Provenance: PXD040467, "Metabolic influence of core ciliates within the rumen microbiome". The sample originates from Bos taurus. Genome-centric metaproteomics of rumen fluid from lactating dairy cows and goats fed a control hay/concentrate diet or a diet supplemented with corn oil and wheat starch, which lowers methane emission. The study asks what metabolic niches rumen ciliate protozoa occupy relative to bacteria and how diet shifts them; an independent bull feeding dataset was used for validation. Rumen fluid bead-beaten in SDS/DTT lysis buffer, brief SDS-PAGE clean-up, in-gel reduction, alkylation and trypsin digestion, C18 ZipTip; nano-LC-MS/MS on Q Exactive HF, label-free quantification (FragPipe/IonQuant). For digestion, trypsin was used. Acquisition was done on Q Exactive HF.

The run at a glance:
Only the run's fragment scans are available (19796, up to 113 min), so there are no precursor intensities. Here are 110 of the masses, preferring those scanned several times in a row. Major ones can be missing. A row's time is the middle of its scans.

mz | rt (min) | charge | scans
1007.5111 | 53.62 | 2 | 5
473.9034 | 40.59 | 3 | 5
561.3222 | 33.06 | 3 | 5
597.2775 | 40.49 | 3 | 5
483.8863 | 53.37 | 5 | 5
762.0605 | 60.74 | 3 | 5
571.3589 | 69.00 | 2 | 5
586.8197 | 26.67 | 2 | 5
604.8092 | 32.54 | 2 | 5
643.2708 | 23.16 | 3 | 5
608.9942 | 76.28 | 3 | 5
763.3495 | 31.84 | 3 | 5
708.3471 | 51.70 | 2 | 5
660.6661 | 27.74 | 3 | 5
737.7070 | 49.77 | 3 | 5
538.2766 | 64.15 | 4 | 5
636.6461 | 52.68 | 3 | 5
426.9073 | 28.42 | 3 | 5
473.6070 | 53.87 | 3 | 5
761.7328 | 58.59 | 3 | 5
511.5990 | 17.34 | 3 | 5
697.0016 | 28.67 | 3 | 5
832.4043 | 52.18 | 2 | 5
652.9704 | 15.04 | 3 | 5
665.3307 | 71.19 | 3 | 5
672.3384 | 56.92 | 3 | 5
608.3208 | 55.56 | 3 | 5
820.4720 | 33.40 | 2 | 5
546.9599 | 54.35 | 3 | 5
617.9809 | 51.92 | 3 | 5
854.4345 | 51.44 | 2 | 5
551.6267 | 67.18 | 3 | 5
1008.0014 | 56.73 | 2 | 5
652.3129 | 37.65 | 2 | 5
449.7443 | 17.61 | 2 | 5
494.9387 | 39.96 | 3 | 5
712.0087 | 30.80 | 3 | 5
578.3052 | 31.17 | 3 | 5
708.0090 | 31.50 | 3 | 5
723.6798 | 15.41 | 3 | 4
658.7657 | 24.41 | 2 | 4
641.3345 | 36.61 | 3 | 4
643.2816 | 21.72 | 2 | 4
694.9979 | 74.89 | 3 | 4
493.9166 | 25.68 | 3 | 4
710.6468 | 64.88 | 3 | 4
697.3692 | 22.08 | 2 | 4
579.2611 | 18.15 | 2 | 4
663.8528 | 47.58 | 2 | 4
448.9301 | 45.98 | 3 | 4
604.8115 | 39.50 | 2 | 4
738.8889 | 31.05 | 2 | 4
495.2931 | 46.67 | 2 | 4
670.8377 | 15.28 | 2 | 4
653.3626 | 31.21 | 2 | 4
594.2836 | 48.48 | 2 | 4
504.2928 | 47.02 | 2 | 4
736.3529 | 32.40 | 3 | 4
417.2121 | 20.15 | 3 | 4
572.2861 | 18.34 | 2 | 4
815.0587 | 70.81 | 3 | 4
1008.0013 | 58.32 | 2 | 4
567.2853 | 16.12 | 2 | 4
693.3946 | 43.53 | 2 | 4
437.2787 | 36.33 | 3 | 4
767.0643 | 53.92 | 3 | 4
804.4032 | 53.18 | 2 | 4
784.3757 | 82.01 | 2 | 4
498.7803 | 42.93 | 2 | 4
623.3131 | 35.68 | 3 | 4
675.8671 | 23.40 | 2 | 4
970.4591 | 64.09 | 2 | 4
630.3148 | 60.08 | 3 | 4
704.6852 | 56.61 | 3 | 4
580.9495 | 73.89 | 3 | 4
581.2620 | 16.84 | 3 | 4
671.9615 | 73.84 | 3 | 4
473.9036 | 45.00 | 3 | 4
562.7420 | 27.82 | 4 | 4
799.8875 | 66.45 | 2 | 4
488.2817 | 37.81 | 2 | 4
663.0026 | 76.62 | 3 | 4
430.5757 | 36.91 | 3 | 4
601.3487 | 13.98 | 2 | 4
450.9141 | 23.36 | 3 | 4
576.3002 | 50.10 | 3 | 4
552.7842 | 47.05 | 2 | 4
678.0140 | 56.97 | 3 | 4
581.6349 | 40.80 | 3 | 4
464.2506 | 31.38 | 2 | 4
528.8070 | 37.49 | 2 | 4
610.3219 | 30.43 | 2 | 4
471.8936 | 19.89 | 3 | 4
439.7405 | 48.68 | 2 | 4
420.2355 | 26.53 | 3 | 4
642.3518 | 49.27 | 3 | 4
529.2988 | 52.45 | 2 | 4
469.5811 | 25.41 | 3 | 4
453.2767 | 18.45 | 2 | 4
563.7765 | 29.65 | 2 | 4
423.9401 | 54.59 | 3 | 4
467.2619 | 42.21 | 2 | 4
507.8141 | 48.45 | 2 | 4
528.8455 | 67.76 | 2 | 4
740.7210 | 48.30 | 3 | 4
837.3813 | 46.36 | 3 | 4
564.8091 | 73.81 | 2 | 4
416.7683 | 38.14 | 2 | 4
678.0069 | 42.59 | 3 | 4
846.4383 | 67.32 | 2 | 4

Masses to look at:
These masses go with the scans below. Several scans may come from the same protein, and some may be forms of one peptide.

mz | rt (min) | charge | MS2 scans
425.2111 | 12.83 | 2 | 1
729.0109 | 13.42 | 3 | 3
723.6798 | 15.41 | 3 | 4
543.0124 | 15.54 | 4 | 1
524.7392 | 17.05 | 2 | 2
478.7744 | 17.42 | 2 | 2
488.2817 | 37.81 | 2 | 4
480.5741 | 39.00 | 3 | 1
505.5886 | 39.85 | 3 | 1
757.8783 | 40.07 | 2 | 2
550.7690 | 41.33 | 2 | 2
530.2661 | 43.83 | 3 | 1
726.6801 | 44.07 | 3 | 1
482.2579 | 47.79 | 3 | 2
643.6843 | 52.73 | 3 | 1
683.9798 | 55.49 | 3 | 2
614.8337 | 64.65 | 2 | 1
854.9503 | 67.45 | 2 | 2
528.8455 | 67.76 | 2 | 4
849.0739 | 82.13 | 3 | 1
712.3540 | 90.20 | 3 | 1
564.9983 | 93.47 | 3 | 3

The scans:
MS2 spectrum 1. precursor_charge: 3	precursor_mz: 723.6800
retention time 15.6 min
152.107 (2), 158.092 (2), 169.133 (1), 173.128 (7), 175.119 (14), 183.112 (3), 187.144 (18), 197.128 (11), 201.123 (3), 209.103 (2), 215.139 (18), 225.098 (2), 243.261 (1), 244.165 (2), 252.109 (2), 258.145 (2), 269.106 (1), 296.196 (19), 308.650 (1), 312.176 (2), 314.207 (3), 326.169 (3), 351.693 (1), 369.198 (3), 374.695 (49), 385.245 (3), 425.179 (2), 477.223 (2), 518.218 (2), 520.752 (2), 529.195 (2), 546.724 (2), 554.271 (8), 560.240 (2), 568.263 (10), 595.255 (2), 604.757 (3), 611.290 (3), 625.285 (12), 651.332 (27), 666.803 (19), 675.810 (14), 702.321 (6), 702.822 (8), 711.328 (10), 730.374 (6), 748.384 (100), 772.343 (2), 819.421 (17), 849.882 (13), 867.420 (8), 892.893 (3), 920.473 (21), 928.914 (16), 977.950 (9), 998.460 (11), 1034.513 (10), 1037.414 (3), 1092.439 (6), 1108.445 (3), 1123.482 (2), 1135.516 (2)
Sequence: LTVASHEEMHNTAPPGQGHR, very high, 99%
From: Protein S100-A9 (S100A9, P28783)
Ions assigned: 158.092 is y1-NH3; 173.128 is int TV-CO; 175.119 is y1; 183.112 is int TV-H2O; 187.144 is a2; 197.128 is b2-H2O; 201.123 is int TV; 215.139 is b2; 225.098 is int SH; 252.109 is int HN; 258.145 is int VAS; 269.106 is int MH; 296.196 is b3-H2O; 312.176 is y2; 314.207 is b3; 326.169 is y6²⁺; 369.198 is y3; 374.695 is y7²⁺; 385.245 is b4; 425.179 is int ASHE; 477.223 is int PGQGH; 568.263 is b10²⁺; 625.285 is b11²⁺; 651.332 is y6; 666.803 is b12-H2O²⁺; 675.810 is b12²⁺; 702.321 is b13-H2O²⁺; 702.822 is b13-H2O²⁺ isotope; 711.328 is b13²⁺; 748.384 is y7; 772.343 is y14-NH3²⁺; 819.421 is y8; 867.420 is b8; 892.893 is y16²⁺; 920.473 is y9; 977.950 is y18²⁺; 998.460 is b9; 1034.513 is y10; 1135.516 is b10

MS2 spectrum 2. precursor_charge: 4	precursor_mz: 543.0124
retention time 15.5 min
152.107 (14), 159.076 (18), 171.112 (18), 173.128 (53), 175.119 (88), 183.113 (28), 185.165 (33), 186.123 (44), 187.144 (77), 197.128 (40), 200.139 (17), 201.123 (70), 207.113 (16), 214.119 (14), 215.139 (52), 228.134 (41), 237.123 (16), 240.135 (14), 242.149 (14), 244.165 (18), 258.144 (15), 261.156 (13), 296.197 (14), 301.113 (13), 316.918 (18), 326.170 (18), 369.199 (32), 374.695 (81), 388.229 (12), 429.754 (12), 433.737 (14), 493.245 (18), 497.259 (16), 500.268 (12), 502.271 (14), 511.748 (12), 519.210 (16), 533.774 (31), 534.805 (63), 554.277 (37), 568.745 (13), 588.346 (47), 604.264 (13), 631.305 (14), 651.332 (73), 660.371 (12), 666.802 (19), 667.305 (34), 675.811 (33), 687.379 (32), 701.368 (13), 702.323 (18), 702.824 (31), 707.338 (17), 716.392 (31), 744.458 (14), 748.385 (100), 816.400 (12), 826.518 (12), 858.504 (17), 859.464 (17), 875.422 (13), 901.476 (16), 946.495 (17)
The same neutral mass as scan 1, at another charge and at about the same time. The peaks in common include scan 1's b2, b12²⁺, y1, y3, y6, y6²⁺, y7 and y7²⁺.
Sequence: LTVASHEEMHNTAPPGQGHR, high, 90%
From: Protein S100-A9 (S100A9, P28783)
Ions assigned: 159.076 is int AS; 171.112 is int VA; 173.128 is int TV-CO; 175.119 is y1; 183.113 is int TV-H2O; 187.144 is a2; 197.128 is b2-H2O; 201.123 is int TV; 215.139 is b2; 240.135 is int VAS-H2O; 258.144 is int VAS; 296.197 is b3-H2O; 326.170 is y6²⁺; 369.199 is y3; 374.695 is y7²⁺; 497.259 is y4; 554.277 is y5; 651.332 is y6; 666.802 is b12-H2O²⁺; 675.811 is b12²⁺; 702.323 is b13-H2O²⁺; 702.824 is b13-H2O²⁺ isotope; 748.385 is y7

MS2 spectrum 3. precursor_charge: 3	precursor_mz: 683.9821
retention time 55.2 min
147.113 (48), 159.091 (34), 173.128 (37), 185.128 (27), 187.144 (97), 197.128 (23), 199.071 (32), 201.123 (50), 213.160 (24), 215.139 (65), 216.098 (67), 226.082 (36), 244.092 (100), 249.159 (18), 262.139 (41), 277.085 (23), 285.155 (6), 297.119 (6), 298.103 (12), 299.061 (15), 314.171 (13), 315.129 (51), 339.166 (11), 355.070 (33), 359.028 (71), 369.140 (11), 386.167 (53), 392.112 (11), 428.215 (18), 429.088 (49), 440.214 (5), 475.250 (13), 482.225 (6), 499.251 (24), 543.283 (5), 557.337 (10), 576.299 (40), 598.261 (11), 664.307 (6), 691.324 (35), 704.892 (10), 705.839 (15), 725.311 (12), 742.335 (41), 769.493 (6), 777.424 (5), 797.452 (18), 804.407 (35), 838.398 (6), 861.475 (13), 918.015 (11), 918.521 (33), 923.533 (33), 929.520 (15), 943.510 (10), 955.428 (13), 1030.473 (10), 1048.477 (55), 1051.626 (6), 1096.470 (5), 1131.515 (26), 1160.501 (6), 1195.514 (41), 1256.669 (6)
Sequence: NEAAINEIM[+15.9949]EDLDTNVDK, very high, 99%
From: Protein S100-A9 (S100A9, P28783)
Ions assigned: 147.113 is y1; 185.128 is int AI; 216.098 is a2; 226.082 is b2-H2O; 244.092 is b2; 262.139 is y2; 277.085 is int M[+15.9949]E; 297.119 is b3-H2O; 298.103 is b3-NH3; 315.129 is b3; 369.140 is b4-NH3; 386.167 is b4; 392.112 is int M[+15.9949]ED; 428.215 is int AINE; 475.250 is y4; 482.225 is b5-NH3; 499.251 is b5; 576.299 is y5; 598.261 is y10²⁺; 691.324 is y6; 725.311 is b7-NH3; 742.335 is b7; 804.407 is y7; 838.398 is b8-NH3; 1030.473 is y9-H2O; 1048.477 is y9; 1131.515 is y10-CH4SO; 1195.514 is y10

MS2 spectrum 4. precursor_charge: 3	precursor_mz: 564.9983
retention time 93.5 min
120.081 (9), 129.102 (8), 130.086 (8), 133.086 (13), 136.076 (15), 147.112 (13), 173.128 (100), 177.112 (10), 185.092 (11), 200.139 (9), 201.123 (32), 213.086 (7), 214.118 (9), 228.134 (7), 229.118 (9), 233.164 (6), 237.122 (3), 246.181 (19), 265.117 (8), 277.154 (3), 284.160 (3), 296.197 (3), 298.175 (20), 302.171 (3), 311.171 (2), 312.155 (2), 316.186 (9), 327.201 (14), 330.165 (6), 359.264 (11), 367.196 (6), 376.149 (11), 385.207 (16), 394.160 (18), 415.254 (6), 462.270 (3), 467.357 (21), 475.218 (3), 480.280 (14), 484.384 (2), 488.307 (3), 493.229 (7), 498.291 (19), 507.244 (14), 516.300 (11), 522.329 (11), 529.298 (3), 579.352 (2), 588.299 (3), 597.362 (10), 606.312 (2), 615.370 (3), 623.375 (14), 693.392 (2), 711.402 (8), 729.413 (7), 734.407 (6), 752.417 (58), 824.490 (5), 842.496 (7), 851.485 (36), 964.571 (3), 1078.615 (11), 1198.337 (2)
Sequence: TVTTLVNLVETYIVK, very high, 99%
From: BPI fold containing family A, member 2C (BSP30C, Q0PH99)
Ions assigned: 129.102 is y1-H2O; 130.086 is y1-NH3; 136.076 is imm. Y; 147.112 is y1; 173.128 is a2; 200.139 is int NL-CO; 201.123 is b2; 214.118 is int VN; 228.134 is int NL; 229.118 is int VE; 237.122 is int TY-CO; 246.181 is y2; 265.117 is int TY; 277.154 is int YI; 284.160 is b3-H2O; 298.175 is int TTL-H2O; 302.171 is b3; 312.155 is int VET-H2O; 316.186 is int TTL; 327.201 is int LVN; 330.165 is int VET; 359.264 is y3; 376.149 is int ETY-H2O; 385.207 is b4-H2O; 394.160 is int ETY; 415.254 is int VTTL; 488.307 is a5; 493.229 is int VETY; 498.291 is b5-H2O; 507.244 is int ETYI; 516.300 is b5; 522.329 is y4; 597.362 is b6-H2O; 615.370 is b6; 623.375 is y5; 711.402 is b7-H2O; 729.413 is b7; 734.407 is y6-H2O; 752.417 is y6; 824.490 is b8-H2O; 842.496 is b8; 851.485 is y7; 964.571 is y8; 1078.615 is y9

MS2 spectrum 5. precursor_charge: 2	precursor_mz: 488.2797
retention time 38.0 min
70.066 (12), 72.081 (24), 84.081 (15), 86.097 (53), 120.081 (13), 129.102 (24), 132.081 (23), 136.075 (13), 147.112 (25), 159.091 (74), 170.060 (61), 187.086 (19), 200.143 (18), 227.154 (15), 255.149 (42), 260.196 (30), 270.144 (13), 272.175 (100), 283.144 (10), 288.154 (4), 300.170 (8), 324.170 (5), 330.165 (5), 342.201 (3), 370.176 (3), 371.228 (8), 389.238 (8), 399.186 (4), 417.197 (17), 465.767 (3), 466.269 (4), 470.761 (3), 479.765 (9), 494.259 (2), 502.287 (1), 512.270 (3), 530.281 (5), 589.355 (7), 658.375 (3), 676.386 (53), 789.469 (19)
Sequence: WISTVELK, very high, 99%
From: Polymeric immunoglobulin receptor (PIGR, P81265)
Ions assigned: 72.081 is imm. V; 84.081 is imm. K-NH3; 86.097 is imm. L/I; 129.102 is y1-H2O; 147.112 is y1; 159.091 is imm. W; 260.196 is y2; 270.144 is int STV-H2O; 272.175 is a2; 288.154 is int STV; 300.170 is b2; 330.165 is int TVE; 342.201 is int VEL; 371.228 is y3-H2O; 389.238 is y3; 417.197 is int STVE; 479.765 is precursor-NH3²⁺; 589.355 is y5; 658.375 is y6-H2O; 676.386 is y6; 789.469 is y7

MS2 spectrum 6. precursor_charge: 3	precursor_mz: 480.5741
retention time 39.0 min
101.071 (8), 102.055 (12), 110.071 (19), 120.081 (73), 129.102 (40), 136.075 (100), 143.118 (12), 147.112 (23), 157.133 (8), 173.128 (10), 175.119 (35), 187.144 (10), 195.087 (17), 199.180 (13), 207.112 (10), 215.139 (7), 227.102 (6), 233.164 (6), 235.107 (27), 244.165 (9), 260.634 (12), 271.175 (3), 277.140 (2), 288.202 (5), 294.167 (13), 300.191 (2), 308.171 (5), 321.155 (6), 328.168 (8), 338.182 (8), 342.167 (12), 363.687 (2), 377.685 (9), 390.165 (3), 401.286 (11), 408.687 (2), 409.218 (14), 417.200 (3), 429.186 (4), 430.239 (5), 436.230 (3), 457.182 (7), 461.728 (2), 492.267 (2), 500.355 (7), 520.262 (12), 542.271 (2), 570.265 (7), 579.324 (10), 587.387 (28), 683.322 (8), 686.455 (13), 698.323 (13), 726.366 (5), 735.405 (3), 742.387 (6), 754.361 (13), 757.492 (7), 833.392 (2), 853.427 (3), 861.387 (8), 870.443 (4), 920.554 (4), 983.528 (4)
Sequence: DFGHIQYVAAYR, very high, 99%
From: Lactadherin (MFGE8, Q95114)
Ions assigned: 101.071 is imm. Q; 110.071 is imm. H; 120.081 is imm. F; 136.075 is imm. Y; 175.119 is y1; 195.087 is int GH; 235.107 is a2; 308.171 is int GHI; 321.155 is y2-NH3; 338.182 is y2; 409.218 is y3; 429.186 is a4; 436.230 is int GHIQ; 457.182 is b4; 492.267 is y8²⁺; 542.271 is a5; 570.265 is b5; 579.324 is y5; 698.323 is b6; 742.387 is y6; 833.392 is a7; 853.427 is y7-NH3; 861.387 is b7; 870.443 is y7; 983.528 is y8
Probable second peptide in the scan: RHPEYAVSVLLR, 3+, precursor 480.61. Ions: 288.202 is y2; 294.167 is b2; 401.286 is y3; 500.355 is y4; 520.262 is b4; 587.387 is y5; 683.322 is b5; 686.455 is y6; 754.361 is b6; 757.492 is y7; 920.554 is y8

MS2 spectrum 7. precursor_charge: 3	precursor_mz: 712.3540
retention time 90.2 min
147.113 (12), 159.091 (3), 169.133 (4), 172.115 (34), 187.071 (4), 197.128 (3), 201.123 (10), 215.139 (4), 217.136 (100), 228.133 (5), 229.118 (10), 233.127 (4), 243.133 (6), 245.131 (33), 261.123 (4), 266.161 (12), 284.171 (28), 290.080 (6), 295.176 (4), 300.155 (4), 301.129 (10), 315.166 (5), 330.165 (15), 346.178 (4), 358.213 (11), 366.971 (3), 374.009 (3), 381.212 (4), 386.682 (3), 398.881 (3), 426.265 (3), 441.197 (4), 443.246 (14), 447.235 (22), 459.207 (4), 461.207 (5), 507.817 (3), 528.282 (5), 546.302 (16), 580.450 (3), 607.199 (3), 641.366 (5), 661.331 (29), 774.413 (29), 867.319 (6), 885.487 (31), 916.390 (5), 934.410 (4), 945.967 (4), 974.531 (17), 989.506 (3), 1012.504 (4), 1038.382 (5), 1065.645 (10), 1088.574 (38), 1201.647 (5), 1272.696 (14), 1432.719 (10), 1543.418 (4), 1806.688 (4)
Sequence: MLTDLEC[+57.0215]AINSLIDVYHK, very high, 99%
From: Protein S100-A8 (S100A8, P28782)
Ions assigned: 147.113 is y1; 197.128 is int LT-H2O; 201.123 is int SL; 215.139 is int LT; 217.136 is a2; 228.133 is int IN; 229.118 is int DL; 243.133 is int LE; 245.131 is b2; 266.161 is y2-H2O; 284.171 is y2; 290.080 is int EC[+57.0215]; 301.129 is int YH; 315.166 is int INS; 330.165 is int LTD; 346.178 is b3; 443.246 is int LTDL; 447.235 is y3; 459.207 is int TDLE; 461.207 is b4; 546.302 is y4; 661.331 is y5; 774.413 is y6; 916.390 is b8-H2O; 945.967 is y16²⁺; 974.531 is y8; 1088.574 is y9; 1201.647 is y10; 1272.696 is y11; 1432.719 is y12

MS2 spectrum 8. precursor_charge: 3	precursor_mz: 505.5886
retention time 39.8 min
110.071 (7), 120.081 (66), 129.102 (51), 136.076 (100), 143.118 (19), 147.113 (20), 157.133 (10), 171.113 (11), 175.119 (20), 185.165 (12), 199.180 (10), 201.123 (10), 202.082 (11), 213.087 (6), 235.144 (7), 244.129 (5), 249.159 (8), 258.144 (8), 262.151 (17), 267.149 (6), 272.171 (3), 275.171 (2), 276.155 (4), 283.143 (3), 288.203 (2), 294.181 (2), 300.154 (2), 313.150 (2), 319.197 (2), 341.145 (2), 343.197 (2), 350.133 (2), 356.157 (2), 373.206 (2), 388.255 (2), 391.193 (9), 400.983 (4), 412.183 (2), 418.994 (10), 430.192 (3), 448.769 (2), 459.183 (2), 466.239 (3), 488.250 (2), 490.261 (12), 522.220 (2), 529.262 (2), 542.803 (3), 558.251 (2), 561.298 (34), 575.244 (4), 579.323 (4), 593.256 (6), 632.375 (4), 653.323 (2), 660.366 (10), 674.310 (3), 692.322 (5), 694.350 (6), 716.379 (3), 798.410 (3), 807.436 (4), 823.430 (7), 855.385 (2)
Sequence: YGETAAVYVAVESR, very high, 99%
From: Polymeric immunoglobulin receptor (PIGR, P81265)
Ions assigned: 136.076 is imm. Y; 175.119 is y1; 244.129 is int TAA; 262.151 is y2; 300.154 is int AVE; 343.197 is int TAAV; 350.133 is b3; 391.193 is y3; 490.261 is y4; 522.220 is b5; 561.298 is y5; 575.244 is b6-H2O; 593.256 is b6; 660.366 is y6; 674.310 is b7-H2O; 692.322 is b7; 823.430 is y7; 855.385 is b8

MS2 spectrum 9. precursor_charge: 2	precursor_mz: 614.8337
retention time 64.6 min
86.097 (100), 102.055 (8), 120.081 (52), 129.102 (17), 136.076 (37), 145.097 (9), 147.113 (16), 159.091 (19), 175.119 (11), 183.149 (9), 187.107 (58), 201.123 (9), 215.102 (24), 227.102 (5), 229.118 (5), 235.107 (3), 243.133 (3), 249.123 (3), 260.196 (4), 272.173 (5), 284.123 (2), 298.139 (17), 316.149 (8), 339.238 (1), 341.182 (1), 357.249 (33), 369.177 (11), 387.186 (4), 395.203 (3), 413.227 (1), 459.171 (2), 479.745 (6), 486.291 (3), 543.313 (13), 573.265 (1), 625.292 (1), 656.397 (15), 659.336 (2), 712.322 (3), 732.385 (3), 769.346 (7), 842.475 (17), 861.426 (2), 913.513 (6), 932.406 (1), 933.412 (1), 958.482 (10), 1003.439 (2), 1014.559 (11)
Sequence: N[+0.9840]VTAWLGEPLK, very high, 99%
From: Polymeric immunoglobulin receptor (PIGR, P81265)
Ions assigned: 86.097 is imm. L/I; 102.055 is imm. E; 129.102 is y1-H2O; 147.113 is y1; 159.091 is imm. W; 187.107 is a2; 201.123 is int VT; 215.102 is b2; 227.102 is int EP; 260.196 is y2; 284.123 is int GEP; 298.139 is b3-H2O; 316.149 is b3; 339.238 is y3-H2O; 357.249 is y3; 369.177 is b4-H2O; 387.186 is b4; 413.227 is y7-NH3²⁺; 486.291 is y4; 543.313 is y5; 573.265 is b5; 656.397 is y6; 842.475 is y7; 913.513 is y8; 1014.559 is y9

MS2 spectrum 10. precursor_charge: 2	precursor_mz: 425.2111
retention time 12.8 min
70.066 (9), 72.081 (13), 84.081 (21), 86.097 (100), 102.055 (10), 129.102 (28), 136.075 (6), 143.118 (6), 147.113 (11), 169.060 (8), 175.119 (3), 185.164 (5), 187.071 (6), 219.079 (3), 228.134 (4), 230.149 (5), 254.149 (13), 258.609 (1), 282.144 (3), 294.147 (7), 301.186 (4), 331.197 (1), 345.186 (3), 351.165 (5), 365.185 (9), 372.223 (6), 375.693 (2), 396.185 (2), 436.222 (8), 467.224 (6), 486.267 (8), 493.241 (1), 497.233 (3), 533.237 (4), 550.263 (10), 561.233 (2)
Sequence: none found

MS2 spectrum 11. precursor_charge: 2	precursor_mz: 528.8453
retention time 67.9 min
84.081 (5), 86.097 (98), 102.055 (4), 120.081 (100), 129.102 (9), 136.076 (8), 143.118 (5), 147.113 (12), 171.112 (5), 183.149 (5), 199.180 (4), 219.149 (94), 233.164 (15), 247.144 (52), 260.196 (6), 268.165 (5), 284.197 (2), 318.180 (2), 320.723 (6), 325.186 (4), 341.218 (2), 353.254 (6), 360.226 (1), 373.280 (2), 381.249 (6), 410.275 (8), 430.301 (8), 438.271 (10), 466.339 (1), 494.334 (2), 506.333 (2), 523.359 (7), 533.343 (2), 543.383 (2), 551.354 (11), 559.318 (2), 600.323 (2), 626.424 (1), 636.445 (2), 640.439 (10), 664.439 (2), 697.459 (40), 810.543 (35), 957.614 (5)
Sequence: VFIGPLGLIK, very high, 99%
From: Uncharacterized protein (ZG16B, G3MZ19)
Ions assigned: 84.081 is imm. K-NH3; 86.097 is imm. L/I; 120.081 is imm. F; 129.102 is y1-H2O; 143.118 is int IG-CO; 147.113 is y1; 171.112 is int IG; 219.149 is a2; 247.144 is b2; 260.196 is y2; 268.165 is int IGP; 284.197 is int LGL; 318.180 is int FIG; 320.723 is y6²⁺; 325.186 is int GPLG; 360.226 is b3; 373.280 is y3; 381.249 is int IGPL; 430.301 is y4; 494.334 is int PLGLI; 543.383 is y5; 640.439 is y6; 697.459 is y7; 810.543 is y8; 957.614 is y9

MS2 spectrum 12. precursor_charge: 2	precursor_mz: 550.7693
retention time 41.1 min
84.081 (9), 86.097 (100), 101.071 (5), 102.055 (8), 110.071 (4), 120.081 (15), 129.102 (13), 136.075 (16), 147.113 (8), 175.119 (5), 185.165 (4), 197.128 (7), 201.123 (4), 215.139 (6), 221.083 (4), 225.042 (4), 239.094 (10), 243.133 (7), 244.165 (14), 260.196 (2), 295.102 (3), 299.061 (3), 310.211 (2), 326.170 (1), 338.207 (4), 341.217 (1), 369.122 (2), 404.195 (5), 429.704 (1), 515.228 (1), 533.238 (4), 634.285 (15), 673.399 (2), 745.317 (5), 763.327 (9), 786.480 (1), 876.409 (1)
Sequence: [-17.0265]-QLLETEC[+57.0215]PK, very high, 99%
From: Protein S100-A8 (S100A8, P28782)
Ions assigned: 84.081 is imm. K-NH3; 86.097 is imm. L/I; 101.071 is imm. Q; 102.055 is imm. E; 129.102 is y1-H2O; 147.113 is y1; 197.128 is a2; 215.139 is int LE-CO; 243.133 is int LE; 244.165 is y2; 310.211 is a3; 338.207 is b3; 404.195 is y3; 429.704 is y7-H2O²⁺; 515.228 is y4-H2O; 533.238 is y4; 634.285 is y5; 745.317 is y6-H2O; 763.327 is y6; 876.409 is y7

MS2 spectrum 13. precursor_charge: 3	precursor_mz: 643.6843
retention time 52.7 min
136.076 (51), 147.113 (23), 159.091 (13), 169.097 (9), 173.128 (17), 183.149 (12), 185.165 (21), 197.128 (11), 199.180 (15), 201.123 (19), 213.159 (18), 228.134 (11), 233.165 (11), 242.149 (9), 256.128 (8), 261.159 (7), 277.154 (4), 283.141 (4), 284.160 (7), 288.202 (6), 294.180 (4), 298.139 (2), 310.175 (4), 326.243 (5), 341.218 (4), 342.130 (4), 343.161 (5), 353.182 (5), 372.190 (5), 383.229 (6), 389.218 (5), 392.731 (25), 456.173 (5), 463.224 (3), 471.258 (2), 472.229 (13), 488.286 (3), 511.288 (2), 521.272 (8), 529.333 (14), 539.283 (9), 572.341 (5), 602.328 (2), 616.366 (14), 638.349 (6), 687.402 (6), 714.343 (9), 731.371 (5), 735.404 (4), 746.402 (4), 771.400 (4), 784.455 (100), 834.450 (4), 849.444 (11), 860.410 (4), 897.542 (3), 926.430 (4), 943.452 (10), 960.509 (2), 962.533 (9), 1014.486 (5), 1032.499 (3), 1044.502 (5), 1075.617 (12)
Sequence: QLFVNEETAIPASPSVVK, very high, 99%
From: Polymeric immunoglobulin receptor (PIGR, P81265)
Ions assigned: 147.113 is y1; 169.097 is int PA; 173.128 is y3²⁺; 233.165 is int LF-CO; 242.149 is b2; 256.128 is int PAS; 261.159 is int LF; 284.160 is int PSV; 343.161 is int VNE; 353.182 is int PASP; 372.190 is b3-NH3; 383.229 is int TAIP; 389.218 is b3; 392.731 is y8²⁺; 471.258 is b4-NH3; 488.286 is b4; 529.333 is y5; 539.283 is int PASPSV; 602.328 is b5; 616.366 is y6; 687.402 is y7; 714.343 is b6-NH3; 731.371 is b6; 784.455 is y8; 860.410 is b7; 897.542 is y9; 943.452 is b8-H2O; 1014.486 is b9-H2O; 1032.499 is b9

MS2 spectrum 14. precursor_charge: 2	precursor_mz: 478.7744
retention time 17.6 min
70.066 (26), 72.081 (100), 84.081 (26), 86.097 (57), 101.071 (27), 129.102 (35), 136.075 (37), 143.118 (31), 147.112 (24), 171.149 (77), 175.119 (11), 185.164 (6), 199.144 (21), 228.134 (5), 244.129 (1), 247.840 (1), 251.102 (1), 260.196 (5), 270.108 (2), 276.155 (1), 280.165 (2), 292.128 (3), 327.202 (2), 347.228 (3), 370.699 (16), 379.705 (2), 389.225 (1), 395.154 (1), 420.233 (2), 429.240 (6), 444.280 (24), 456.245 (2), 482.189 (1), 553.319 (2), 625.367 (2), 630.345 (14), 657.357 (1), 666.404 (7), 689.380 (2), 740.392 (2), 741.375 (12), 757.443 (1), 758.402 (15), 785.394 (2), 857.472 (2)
Sequence: VVQGEPSLK, very high, 99%
From: Polymeric immunoglobulin receptor (PIGR, P81265)
Ions assigned: 70.066 is imm. P; 72.081 is imm. V; 84.081 is imm. K-NH3; 86.097 is imm. L/I; 101.071 is imm. Q; 129.102 is y1-H2O; 147.112 is y1; 171.149 is a2; 199.144 is b2; 228.134 is int VQ; 260.196 is y2; 327.202 is b3; 347.228 is y3; 370.699 is y7-H2O²⁺; 379.705 is y7²⁺; 420.233 is y8-H2O²⁺; 429.240 is y8²⁺; 444.280 is y4; 630.345 is y6; 740.392 is y7-H2O; 741.375 is y7-NH3; 758.402 is y7; 857.472 is y8

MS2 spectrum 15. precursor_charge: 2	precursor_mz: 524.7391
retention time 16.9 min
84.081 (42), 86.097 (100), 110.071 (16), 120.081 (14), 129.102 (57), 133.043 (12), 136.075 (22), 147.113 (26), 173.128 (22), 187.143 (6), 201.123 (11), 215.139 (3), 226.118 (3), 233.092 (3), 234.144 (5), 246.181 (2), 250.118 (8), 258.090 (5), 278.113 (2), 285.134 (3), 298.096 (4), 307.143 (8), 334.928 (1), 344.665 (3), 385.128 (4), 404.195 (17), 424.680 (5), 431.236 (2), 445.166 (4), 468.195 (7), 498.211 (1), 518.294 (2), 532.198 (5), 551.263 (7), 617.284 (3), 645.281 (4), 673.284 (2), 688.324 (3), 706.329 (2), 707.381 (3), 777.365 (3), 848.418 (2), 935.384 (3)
Sequence: LSC[+57.0215]HFPC[+57.0215]K, very high, 99%
From: Polymeric immunoglobulin receptor (PIGR, P81265)
Ions assigned: 84.081 is imm. K-NH3; 86.097 is imm. L/I; 110.071 is imm. H; 120.081 is imm. F; 129.102 is y1-H2O; 133.043 is imm. C(cam); 147.113 is y1; 173.128 is a2; 201.123 is b2; 258.090 is int PC[+57.0215]; 285.134 is int HF; 298.096 is int C[+57.0215]H; 307.143 is y2; 344.665 is y5²⁺; 385.128 is int SC[+57.0215]H; 404.195 is y3; 424.680 is y6²⁺; 445.166 is int C[+57.0215]HF; 468.195 is y7²⁺; 498.211 is b4; 532.198 is int SC[+57.0215]HF; 551.263 is y4; 617.284 is a5; 645.281 is b5; 688.324 is y5; 935.384 is y7

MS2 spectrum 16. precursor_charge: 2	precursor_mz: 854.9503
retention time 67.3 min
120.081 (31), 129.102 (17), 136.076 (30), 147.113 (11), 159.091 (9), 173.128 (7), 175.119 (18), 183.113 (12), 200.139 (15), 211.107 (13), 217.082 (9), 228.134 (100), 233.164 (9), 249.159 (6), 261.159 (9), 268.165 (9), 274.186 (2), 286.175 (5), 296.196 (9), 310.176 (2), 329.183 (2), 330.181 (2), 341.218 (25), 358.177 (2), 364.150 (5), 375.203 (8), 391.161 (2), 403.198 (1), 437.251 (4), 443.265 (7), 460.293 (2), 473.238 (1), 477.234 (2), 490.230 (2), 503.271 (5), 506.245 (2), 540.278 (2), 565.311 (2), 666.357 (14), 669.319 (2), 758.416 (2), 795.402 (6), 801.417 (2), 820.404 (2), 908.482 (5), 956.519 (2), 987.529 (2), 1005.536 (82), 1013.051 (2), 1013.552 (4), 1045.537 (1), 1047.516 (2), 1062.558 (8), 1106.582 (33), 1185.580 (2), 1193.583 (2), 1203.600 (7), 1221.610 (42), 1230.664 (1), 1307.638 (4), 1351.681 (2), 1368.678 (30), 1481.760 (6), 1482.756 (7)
Sequence: INLFDTPLETQYVR, very high, 99%
From: Lactadherin (MFGE8, Q95114)
Ions assigned: 120.081 is imm. F; 136.076 is imm. Y; 175.119 is y1; 200.139 is a2; 211.107 is b2-NH3; 217.082 is int DT; 228.134 is b2; 233.164 is int LF-CO; 261.159 is int LF; 274.186 is y2; 341.218 is b3; 364.150 is int FDT; 375.203 is int NLF; 437.251 is y3; 477.234 is int LFDT; 490.230 is int NLFD; 503.271 is y8²⁺; 565.311 is y4; 666.357 is y5; 795.402 is y6; 801.417 is b7; 908.482 is y7; 987.529 is y8-H2O; 1005.536 is y8; 1106.582 is y9; 1203.600 is y10-H2O; 1221.610 is y10; 1368.678 is y11; 1481.760 is y12; 1482.756 is y12 isotope

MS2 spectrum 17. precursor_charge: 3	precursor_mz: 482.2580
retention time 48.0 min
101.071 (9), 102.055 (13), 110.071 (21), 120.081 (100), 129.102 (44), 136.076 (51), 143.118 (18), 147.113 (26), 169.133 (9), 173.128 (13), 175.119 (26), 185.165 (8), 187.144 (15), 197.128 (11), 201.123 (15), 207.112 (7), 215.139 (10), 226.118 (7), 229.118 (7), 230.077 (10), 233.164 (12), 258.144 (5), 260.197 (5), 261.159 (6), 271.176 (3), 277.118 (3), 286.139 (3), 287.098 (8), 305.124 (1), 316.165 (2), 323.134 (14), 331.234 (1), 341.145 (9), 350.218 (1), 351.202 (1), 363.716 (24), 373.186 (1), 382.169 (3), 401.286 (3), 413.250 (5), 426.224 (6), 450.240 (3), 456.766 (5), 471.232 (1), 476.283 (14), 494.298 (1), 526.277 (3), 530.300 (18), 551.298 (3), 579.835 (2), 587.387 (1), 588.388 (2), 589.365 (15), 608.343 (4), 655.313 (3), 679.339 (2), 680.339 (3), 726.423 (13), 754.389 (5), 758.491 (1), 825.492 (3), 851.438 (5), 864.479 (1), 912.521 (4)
Sequence: DNGVFSVHITSLR, very high, 99%
From: Polymeric immunoglobulin receptor (PIGR, P81265)
Ions assigned: 110.071 is imm. H; 120.081 is imm. F; 173.128 is int SL-CO; 175.119 is y1; 187.144 is int IT-CO; 197.128 is int IT-H2O; 201.123 is int SL; 215.139 is int IT; 230.077 is b2; 271.176 is y2-NH3; 287.098 is b3; 350.218 is int VHI; 363.716 is y6²⁺; 413.250 is y7²⁺; 456.766 is y8²⁺; 471.232 is int FSVH; 476.283 is y4; 530.300 is y9²⁺; 579.835 is y10²⁺; 589.365 is y5; 608.343 is y11²⁺; 726.423 is y6; 825.492 is y7; 912.521 is y8

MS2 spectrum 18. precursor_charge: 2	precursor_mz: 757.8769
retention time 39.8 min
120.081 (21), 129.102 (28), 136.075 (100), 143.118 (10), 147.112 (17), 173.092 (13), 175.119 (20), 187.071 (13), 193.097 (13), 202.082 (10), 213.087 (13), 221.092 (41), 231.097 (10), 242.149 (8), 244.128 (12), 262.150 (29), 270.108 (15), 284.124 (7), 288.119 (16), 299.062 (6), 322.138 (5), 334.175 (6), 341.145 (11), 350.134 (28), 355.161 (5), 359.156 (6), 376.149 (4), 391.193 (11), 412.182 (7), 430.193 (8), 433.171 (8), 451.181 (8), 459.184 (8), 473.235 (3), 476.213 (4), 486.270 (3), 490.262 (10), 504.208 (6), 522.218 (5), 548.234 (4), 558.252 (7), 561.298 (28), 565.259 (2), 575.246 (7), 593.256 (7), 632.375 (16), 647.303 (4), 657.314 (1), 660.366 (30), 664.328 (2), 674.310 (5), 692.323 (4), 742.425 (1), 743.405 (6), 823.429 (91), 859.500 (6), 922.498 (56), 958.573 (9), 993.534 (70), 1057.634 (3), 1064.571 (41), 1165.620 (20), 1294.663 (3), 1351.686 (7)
Same neutral mass as scan 8, at another charge and at about the same time. The peaks in common include that scan's b7, y1, y2, y3, y4, y5, y6 and y7.
Sequence: YGETAAVYVAVESR, very high, 99%
From: Polymeric immunoglobulin receptor (PIGR, P81265)
Ions assigned: 136.075 is imm. Y; 173.092 is int TA; 175.119 is y1; 187.071 is int GE; 193.097 is a2; 213.087 is int ET-H2O; 221.092 is b2; 231.097 is int ET; 242.149 is int AAV; 244.128 is int TAA; 262.150 is y2; 270.108 is int GET-H2O; 288.119 is int GET; 322.138 is a3; 334.175 is int AVY; 350.134 is b3; 359.156 is int GETA; 391.193 is y3; 433.171 is b4-H2O; 451.181 is b4; 473.235 is y4-NH3; 490.262 is y4; 504.208 is b5-H2O; 522.218 is b5; 561.298 is y5; 565.259 is a6; 575.246 is b6-H2O; 593.256 is b6; 660.366 is y6; 664.328 is a7; 674.310 is b7-H2O; 692.323 is b7; 823.429 is y7; 922.498 is y8; 993.534 is y9; 1064.571 is y10; 1165.620 is y11; 1294.663 is y12; 1351.686 is y13

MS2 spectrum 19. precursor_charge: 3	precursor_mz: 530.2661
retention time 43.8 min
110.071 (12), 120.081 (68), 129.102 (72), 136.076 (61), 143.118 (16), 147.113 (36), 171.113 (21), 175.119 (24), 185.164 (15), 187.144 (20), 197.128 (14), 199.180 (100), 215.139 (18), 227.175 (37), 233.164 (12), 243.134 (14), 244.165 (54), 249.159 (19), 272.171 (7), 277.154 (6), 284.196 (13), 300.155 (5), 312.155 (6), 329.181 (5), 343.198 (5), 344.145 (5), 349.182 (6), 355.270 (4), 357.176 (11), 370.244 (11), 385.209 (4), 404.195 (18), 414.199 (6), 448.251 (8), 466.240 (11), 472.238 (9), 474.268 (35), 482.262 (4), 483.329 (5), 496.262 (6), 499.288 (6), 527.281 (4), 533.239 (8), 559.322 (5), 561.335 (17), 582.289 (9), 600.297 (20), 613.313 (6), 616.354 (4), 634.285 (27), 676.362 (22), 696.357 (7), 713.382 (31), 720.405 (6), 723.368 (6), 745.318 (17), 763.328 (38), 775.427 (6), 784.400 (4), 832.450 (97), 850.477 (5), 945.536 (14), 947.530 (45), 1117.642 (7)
Compared with scan 12, this peptide measures about 488.25 Da heavier. The peaks in common include scan 12's y1, y2, y3, y4, y5 and y6.
Sequence: DDLKQLLETEC[+57.0215]PK, very high, 99%
From: Protein S100-A8 (S100A8, P28782)
Ions assigned: 129.102 is y1-H2O; 147.113 is y1; 244.165 is y2; 344.145 is b3; 370.244 is int LKQ; 404.195 is y3; 472.238 is b4; 483.329 is int LKQL; 533.239 is y4; 582.289 is b5-H2O; 600.297 is b5; 634.285 is y5; 696.357 is b6-NH3; 713.382 is b6; 745.318 is y6-H2O; 763.328 is y6

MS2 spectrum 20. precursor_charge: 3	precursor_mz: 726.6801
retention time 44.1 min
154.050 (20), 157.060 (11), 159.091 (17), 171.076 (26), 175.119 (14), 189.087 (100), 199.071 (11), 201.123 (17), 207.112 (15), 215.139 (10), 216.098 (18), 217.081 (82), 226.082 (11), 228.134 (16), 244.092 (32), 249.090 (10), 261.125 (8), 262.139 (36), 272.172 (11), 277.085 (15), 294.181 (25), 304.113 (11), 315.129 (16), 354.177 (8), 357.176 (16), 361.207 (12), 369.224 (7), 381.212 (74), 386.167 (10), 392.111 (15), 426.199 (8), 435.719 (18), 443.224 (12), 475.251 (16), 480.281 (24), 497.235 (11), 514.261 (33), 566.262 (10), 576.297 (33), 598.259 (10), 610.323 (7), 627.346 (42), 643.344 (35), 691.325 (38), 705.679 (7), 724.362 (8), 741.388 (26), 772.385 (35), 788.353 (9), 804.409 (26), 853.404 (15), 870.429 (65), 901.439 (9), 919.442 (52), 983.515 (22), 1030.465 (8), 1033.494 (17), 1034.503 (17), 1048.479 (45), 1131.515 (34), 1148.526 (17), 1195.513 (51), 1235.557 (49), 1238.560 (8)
Against scan 3, this peptide measures about 128.09 Da heavier. Recurring here: that scan's y2, y4, y5, y6, y7, y9, y10 and y10²⁺. Moved by the same mass: scan 3's b3 to 443.224 (b4 here), b4 to 514.261 (b5 here), b5 to 627.346 (b6 here), b7 to 870.429 (b8 here).
Sequence: KNEAAINEIM[+15.9949]EDLDTNVDK, very high, 99%
From: Protein S100-A9 (S100A9, P28783)
Ions assigned: 189.087 is int DT-CO; 199.071 is int DT-H2O; 216.098 is int TN; 217.081 is int DT; 226.082 is int NE-H2O; 228.134 is int IN; 244.092 is int NE; 249.090 is int M[+15.9949]E-CO; 261.125 is int IM[+15.9949]; 262.139 is y2; 277.085 is int M[+15.9949]E; 315.129 is int NEA; 354.177 is b3-H2O; 357.176 is int INE; 361.207 is y3; 386.167 is int NEAA; 392.111 is int M[+15.9949]ED; 426.199 is b4-NH3; 435.719 is b8²⁺; 443.224 is b4; 475.251 is y4; 497.235 is b5-NH3; 514.261 is b5; 566.262 is y10-CH4SO²⁺; 576.297 is y5; 598.259 is y10²⁺; 610.323 is b6-NH3; 627.346 is b6; 691.325 is y6; 724.362 is b7-NH3; 741.388 is b7; 804.409 is y7; 853.404 is b8-NH3; 870.429 is b8; 919.442 is y8; 983.515 is b9; 1030.465 is y9-H2O; 1048.479 is y9; 1131.515 is y10-CH4SO; 1195.513 is y10

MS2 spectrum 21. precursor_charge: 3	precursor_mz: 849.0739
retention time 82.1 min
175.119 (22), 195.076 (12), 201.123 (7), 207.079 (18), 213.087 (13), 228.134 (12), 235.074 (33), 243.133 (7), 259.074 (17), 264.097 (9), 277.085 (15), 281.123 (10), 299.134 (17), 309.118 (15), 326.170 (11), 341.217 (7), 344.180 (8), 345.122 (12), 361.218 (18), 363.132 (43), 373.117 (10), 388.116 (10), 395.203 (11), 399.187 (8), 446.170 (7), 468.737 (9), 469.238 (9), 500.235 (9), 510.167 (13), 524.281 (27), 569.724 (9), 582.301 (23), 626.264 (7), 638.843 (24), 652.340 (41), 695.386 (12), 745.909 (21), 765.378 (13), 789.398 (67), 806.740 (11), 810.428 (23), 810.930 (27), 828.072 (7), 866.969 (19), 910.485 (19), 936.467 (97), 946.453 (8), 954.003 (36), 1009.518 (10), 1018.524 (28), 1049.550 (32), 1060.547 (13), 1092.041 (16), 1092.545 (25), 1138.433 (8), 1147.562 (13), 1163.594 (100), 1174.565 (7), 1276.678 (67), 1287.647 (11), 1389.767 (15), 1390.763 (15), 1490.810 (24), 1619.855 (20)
Sequence: M[+15.9949]SQM[+15.9949]ESSIETIINIFHQYSVR, very high, 99%
From: Protein S100-A9 (S100A9, P28783)
Ions assigned: 175.119 is y1; 201.123 is int SI; 207.079 is a2; 228.134 is int IN; 235.074 is b2; 243.133 is int IE; 259.074 is int M[+15.9949]E-H2O; 277.085 is int M[+15.9949]E; 299.134 is b3-CH4SO; 326.170 is int IET-H2O; 341.217 is int IIN; 344.180 is int IET; 345.122 is b3-H2O; 361.218 is y3; 363.132 is b3; 395.203 is y6²⁺; 446.170 is b4-CH4SO; 468.737 is y7²⁺; 469.238 is y7²⁺ isotope; 510.167 is b4; 524.281 is y4; 582.301 is y9²⁺; 638.843 is y10²⁺; 652.340 is y5; 695.386 is y11²⁺; 745.909 is y12²⁺; 789.398 is y6; 810.428 is y13²⁺; 810.930 is y13²⁺ isotope; 866.969 is y14²⁺; 910.485 is y15²⁺; 936.467 is y7; 954.003 is y16²⁺; 1009.518 is y17-H2O²⁺; 1018.524 is y17²⁺; 1049.550 is y8; 1092.041 is y18²⁺; 1092.545 is y18²⁺ isotope; 1138.433 is b10-H2O; 1147.562 is y19-NH3²⁺; 1163.594 is y9; 1276.678 is y10; 1389.767 is y11; 1390.763 is y11 isotope; 1490.810 is y12; 1619.855 is y13

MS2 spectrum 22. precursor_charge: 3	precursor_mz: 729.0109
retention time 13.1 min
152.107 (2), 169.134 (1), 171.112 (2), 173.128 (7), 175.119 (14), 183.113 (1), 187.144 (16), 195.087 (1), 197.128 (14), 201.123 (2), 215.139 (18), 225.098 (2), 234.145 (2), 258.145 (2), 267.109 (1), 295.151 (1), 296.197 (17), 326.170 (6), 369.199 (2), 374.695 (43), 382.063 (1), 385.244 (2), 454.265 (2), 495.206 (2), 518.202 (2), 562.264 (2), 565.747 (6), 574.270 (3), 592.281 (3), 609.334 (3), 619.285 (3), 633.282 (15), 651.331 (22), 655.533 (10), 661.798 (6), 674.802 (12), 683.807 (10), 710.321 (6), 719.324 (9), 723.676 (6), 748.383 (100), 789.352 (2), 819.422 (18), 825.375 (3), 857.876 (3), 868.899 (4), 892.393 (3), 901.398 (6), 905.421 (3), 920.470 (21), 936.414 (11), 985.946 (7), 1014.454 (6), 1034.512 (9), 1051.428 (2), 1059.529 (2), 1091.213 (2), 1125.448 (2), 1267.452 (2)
Against scan 2, the neutral mass is about 15.99 Da heavier. The peaks in common include that scan's b2, y1, y3, y6, y6²⁺, y7 and y7²⁺. Shifted by that mass, divided by the ion's charge: scan 2's b12²⁺ to 683.807.
Sequence: LTVASHEEM[+15.9949]HNTAPPGQGHR, very high, 99%
From: Protein S100-A9 (S100A9, P28783)
Ions assigned: 171.112 is int VA; 173.128 is int TV-CO; 175.119 is y1; 183.113 is int TV-H2O; 187.144 is a2; 195.087 is int GH; 197.128 is b2-H2O; 201.123 is int TV; 215.139 is b2; 225.098 is int SH; 258.145 is int VAS; 267.109 is int HE; 295.151 is y2-NH3; 296.197 is b3-H2O; 326.170 is y6²⁺; 369.199 is y3; 374.695 is y7²⁺; 385.244 is b4; 454.265 is b5-H2O; 574.270 is int PPGQGH; 609.334 is b6; 633.282 is b11²⁺; 651.331 is y6; 674.802 is b12-H2O²⁺; 683.807 is b12²⁺; 710.321 is b13-H2O²⁺; 719.324 is b13²⁺; 748.383 is y7; 819.422 is y8; 920.470 is y9; 936.414 is y17²⁺; 985.946 is y18²⁺; 1014.454 is b9; 1034.512 is y10

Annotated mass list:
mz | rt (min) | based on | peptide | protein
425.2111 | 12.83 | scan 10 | unknown | -
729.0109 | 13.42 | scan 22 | LTVASHEEM[+15.9949]HNTAPPGQGHR | S100A9
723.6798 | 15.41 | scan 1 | LTVASHEEMHNTAPPGQGHR | S100A9
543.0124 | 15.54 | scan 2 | LTVASHEEMHNTAPPGQGHR | S100A9
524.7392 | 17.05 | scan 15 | LSC[+57.0215]HFPC[+57.0215]K | PIGR
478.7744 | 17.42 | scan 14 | VVQGEPSLK | PIGR
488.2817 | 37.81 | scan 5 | WISTVELK | PIGR
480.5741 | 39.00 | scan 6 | DFGHIQYVAAYR | MFGE8
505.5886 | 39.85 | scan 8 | YGETAAVYVAVESR | PIGR
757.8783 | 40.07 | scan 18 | YGETAAVYVAVESR | PIGR
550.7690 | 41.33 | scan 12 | [-17.0265]-QLLETEC[+57.0215]PK | S100A8
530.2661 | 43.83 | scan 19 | DDLKQLLETEC[+57.0215]PK | S100A8
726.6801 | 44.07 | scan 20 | KNEAAINEIM[+15.9949]EDLDTNVDK | S100A9
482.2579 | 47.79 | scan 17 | DNGVFSVHITSLR | PIGR
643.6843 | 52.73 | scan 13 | QLFVNEETAIPASPSVVK | PIGR
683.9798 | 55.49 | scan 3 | NEAAINEIM[+15.9949]EDLDTNVDK | S100A9
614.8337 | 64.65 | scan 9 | N[+0.9840]VTAWLGEPLK | PIGR
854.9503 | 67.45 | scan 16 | INLFDTPLETQYVR | MFGE8
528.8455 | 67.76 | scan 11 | VFIGPLGLIK | ZG16B
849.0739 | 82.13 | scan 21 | M[+15.9949]SQM[+15.9949]ESSIETIINIFHQYSVR | S100A9
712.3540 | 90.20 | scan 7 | MLTDLEC[+57.0215]AINSLIDVYHK | S100A8
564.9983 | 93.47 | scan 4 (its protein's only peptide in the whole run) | TVTTLVNLVETYIVK | BSP30C (rests on one peptide)

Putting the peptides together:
- Scans 1, 2, 3, 20, 21 and 22: 4 peptides of Protein S100-A9 (S100A9, P28783). These scans cover residues 5-25, 54-72 and 86-105 of its 156 residues.
- Scans 5, 8, 9, 13, 14, 15, 17 and 18: 7 peptides of Polymeric immunoglobulin receptor (PIGR, P81265). These scans cover residues 303-315, 342-359, 448-464, 468-486 and 551-564 of its 757 residues.
- Scans 6 and 16: 2 peptides of Lactadherin (MFGE8, Q95114). These scans cover residues 233-246 and 349-360 of its 427 residues.
- Scans 7, 12 and 19: 3 peptides of Protein S100-A8 (S100A8, P28782). These scans cover residues 1-18 and 32-44 of its 89 residues.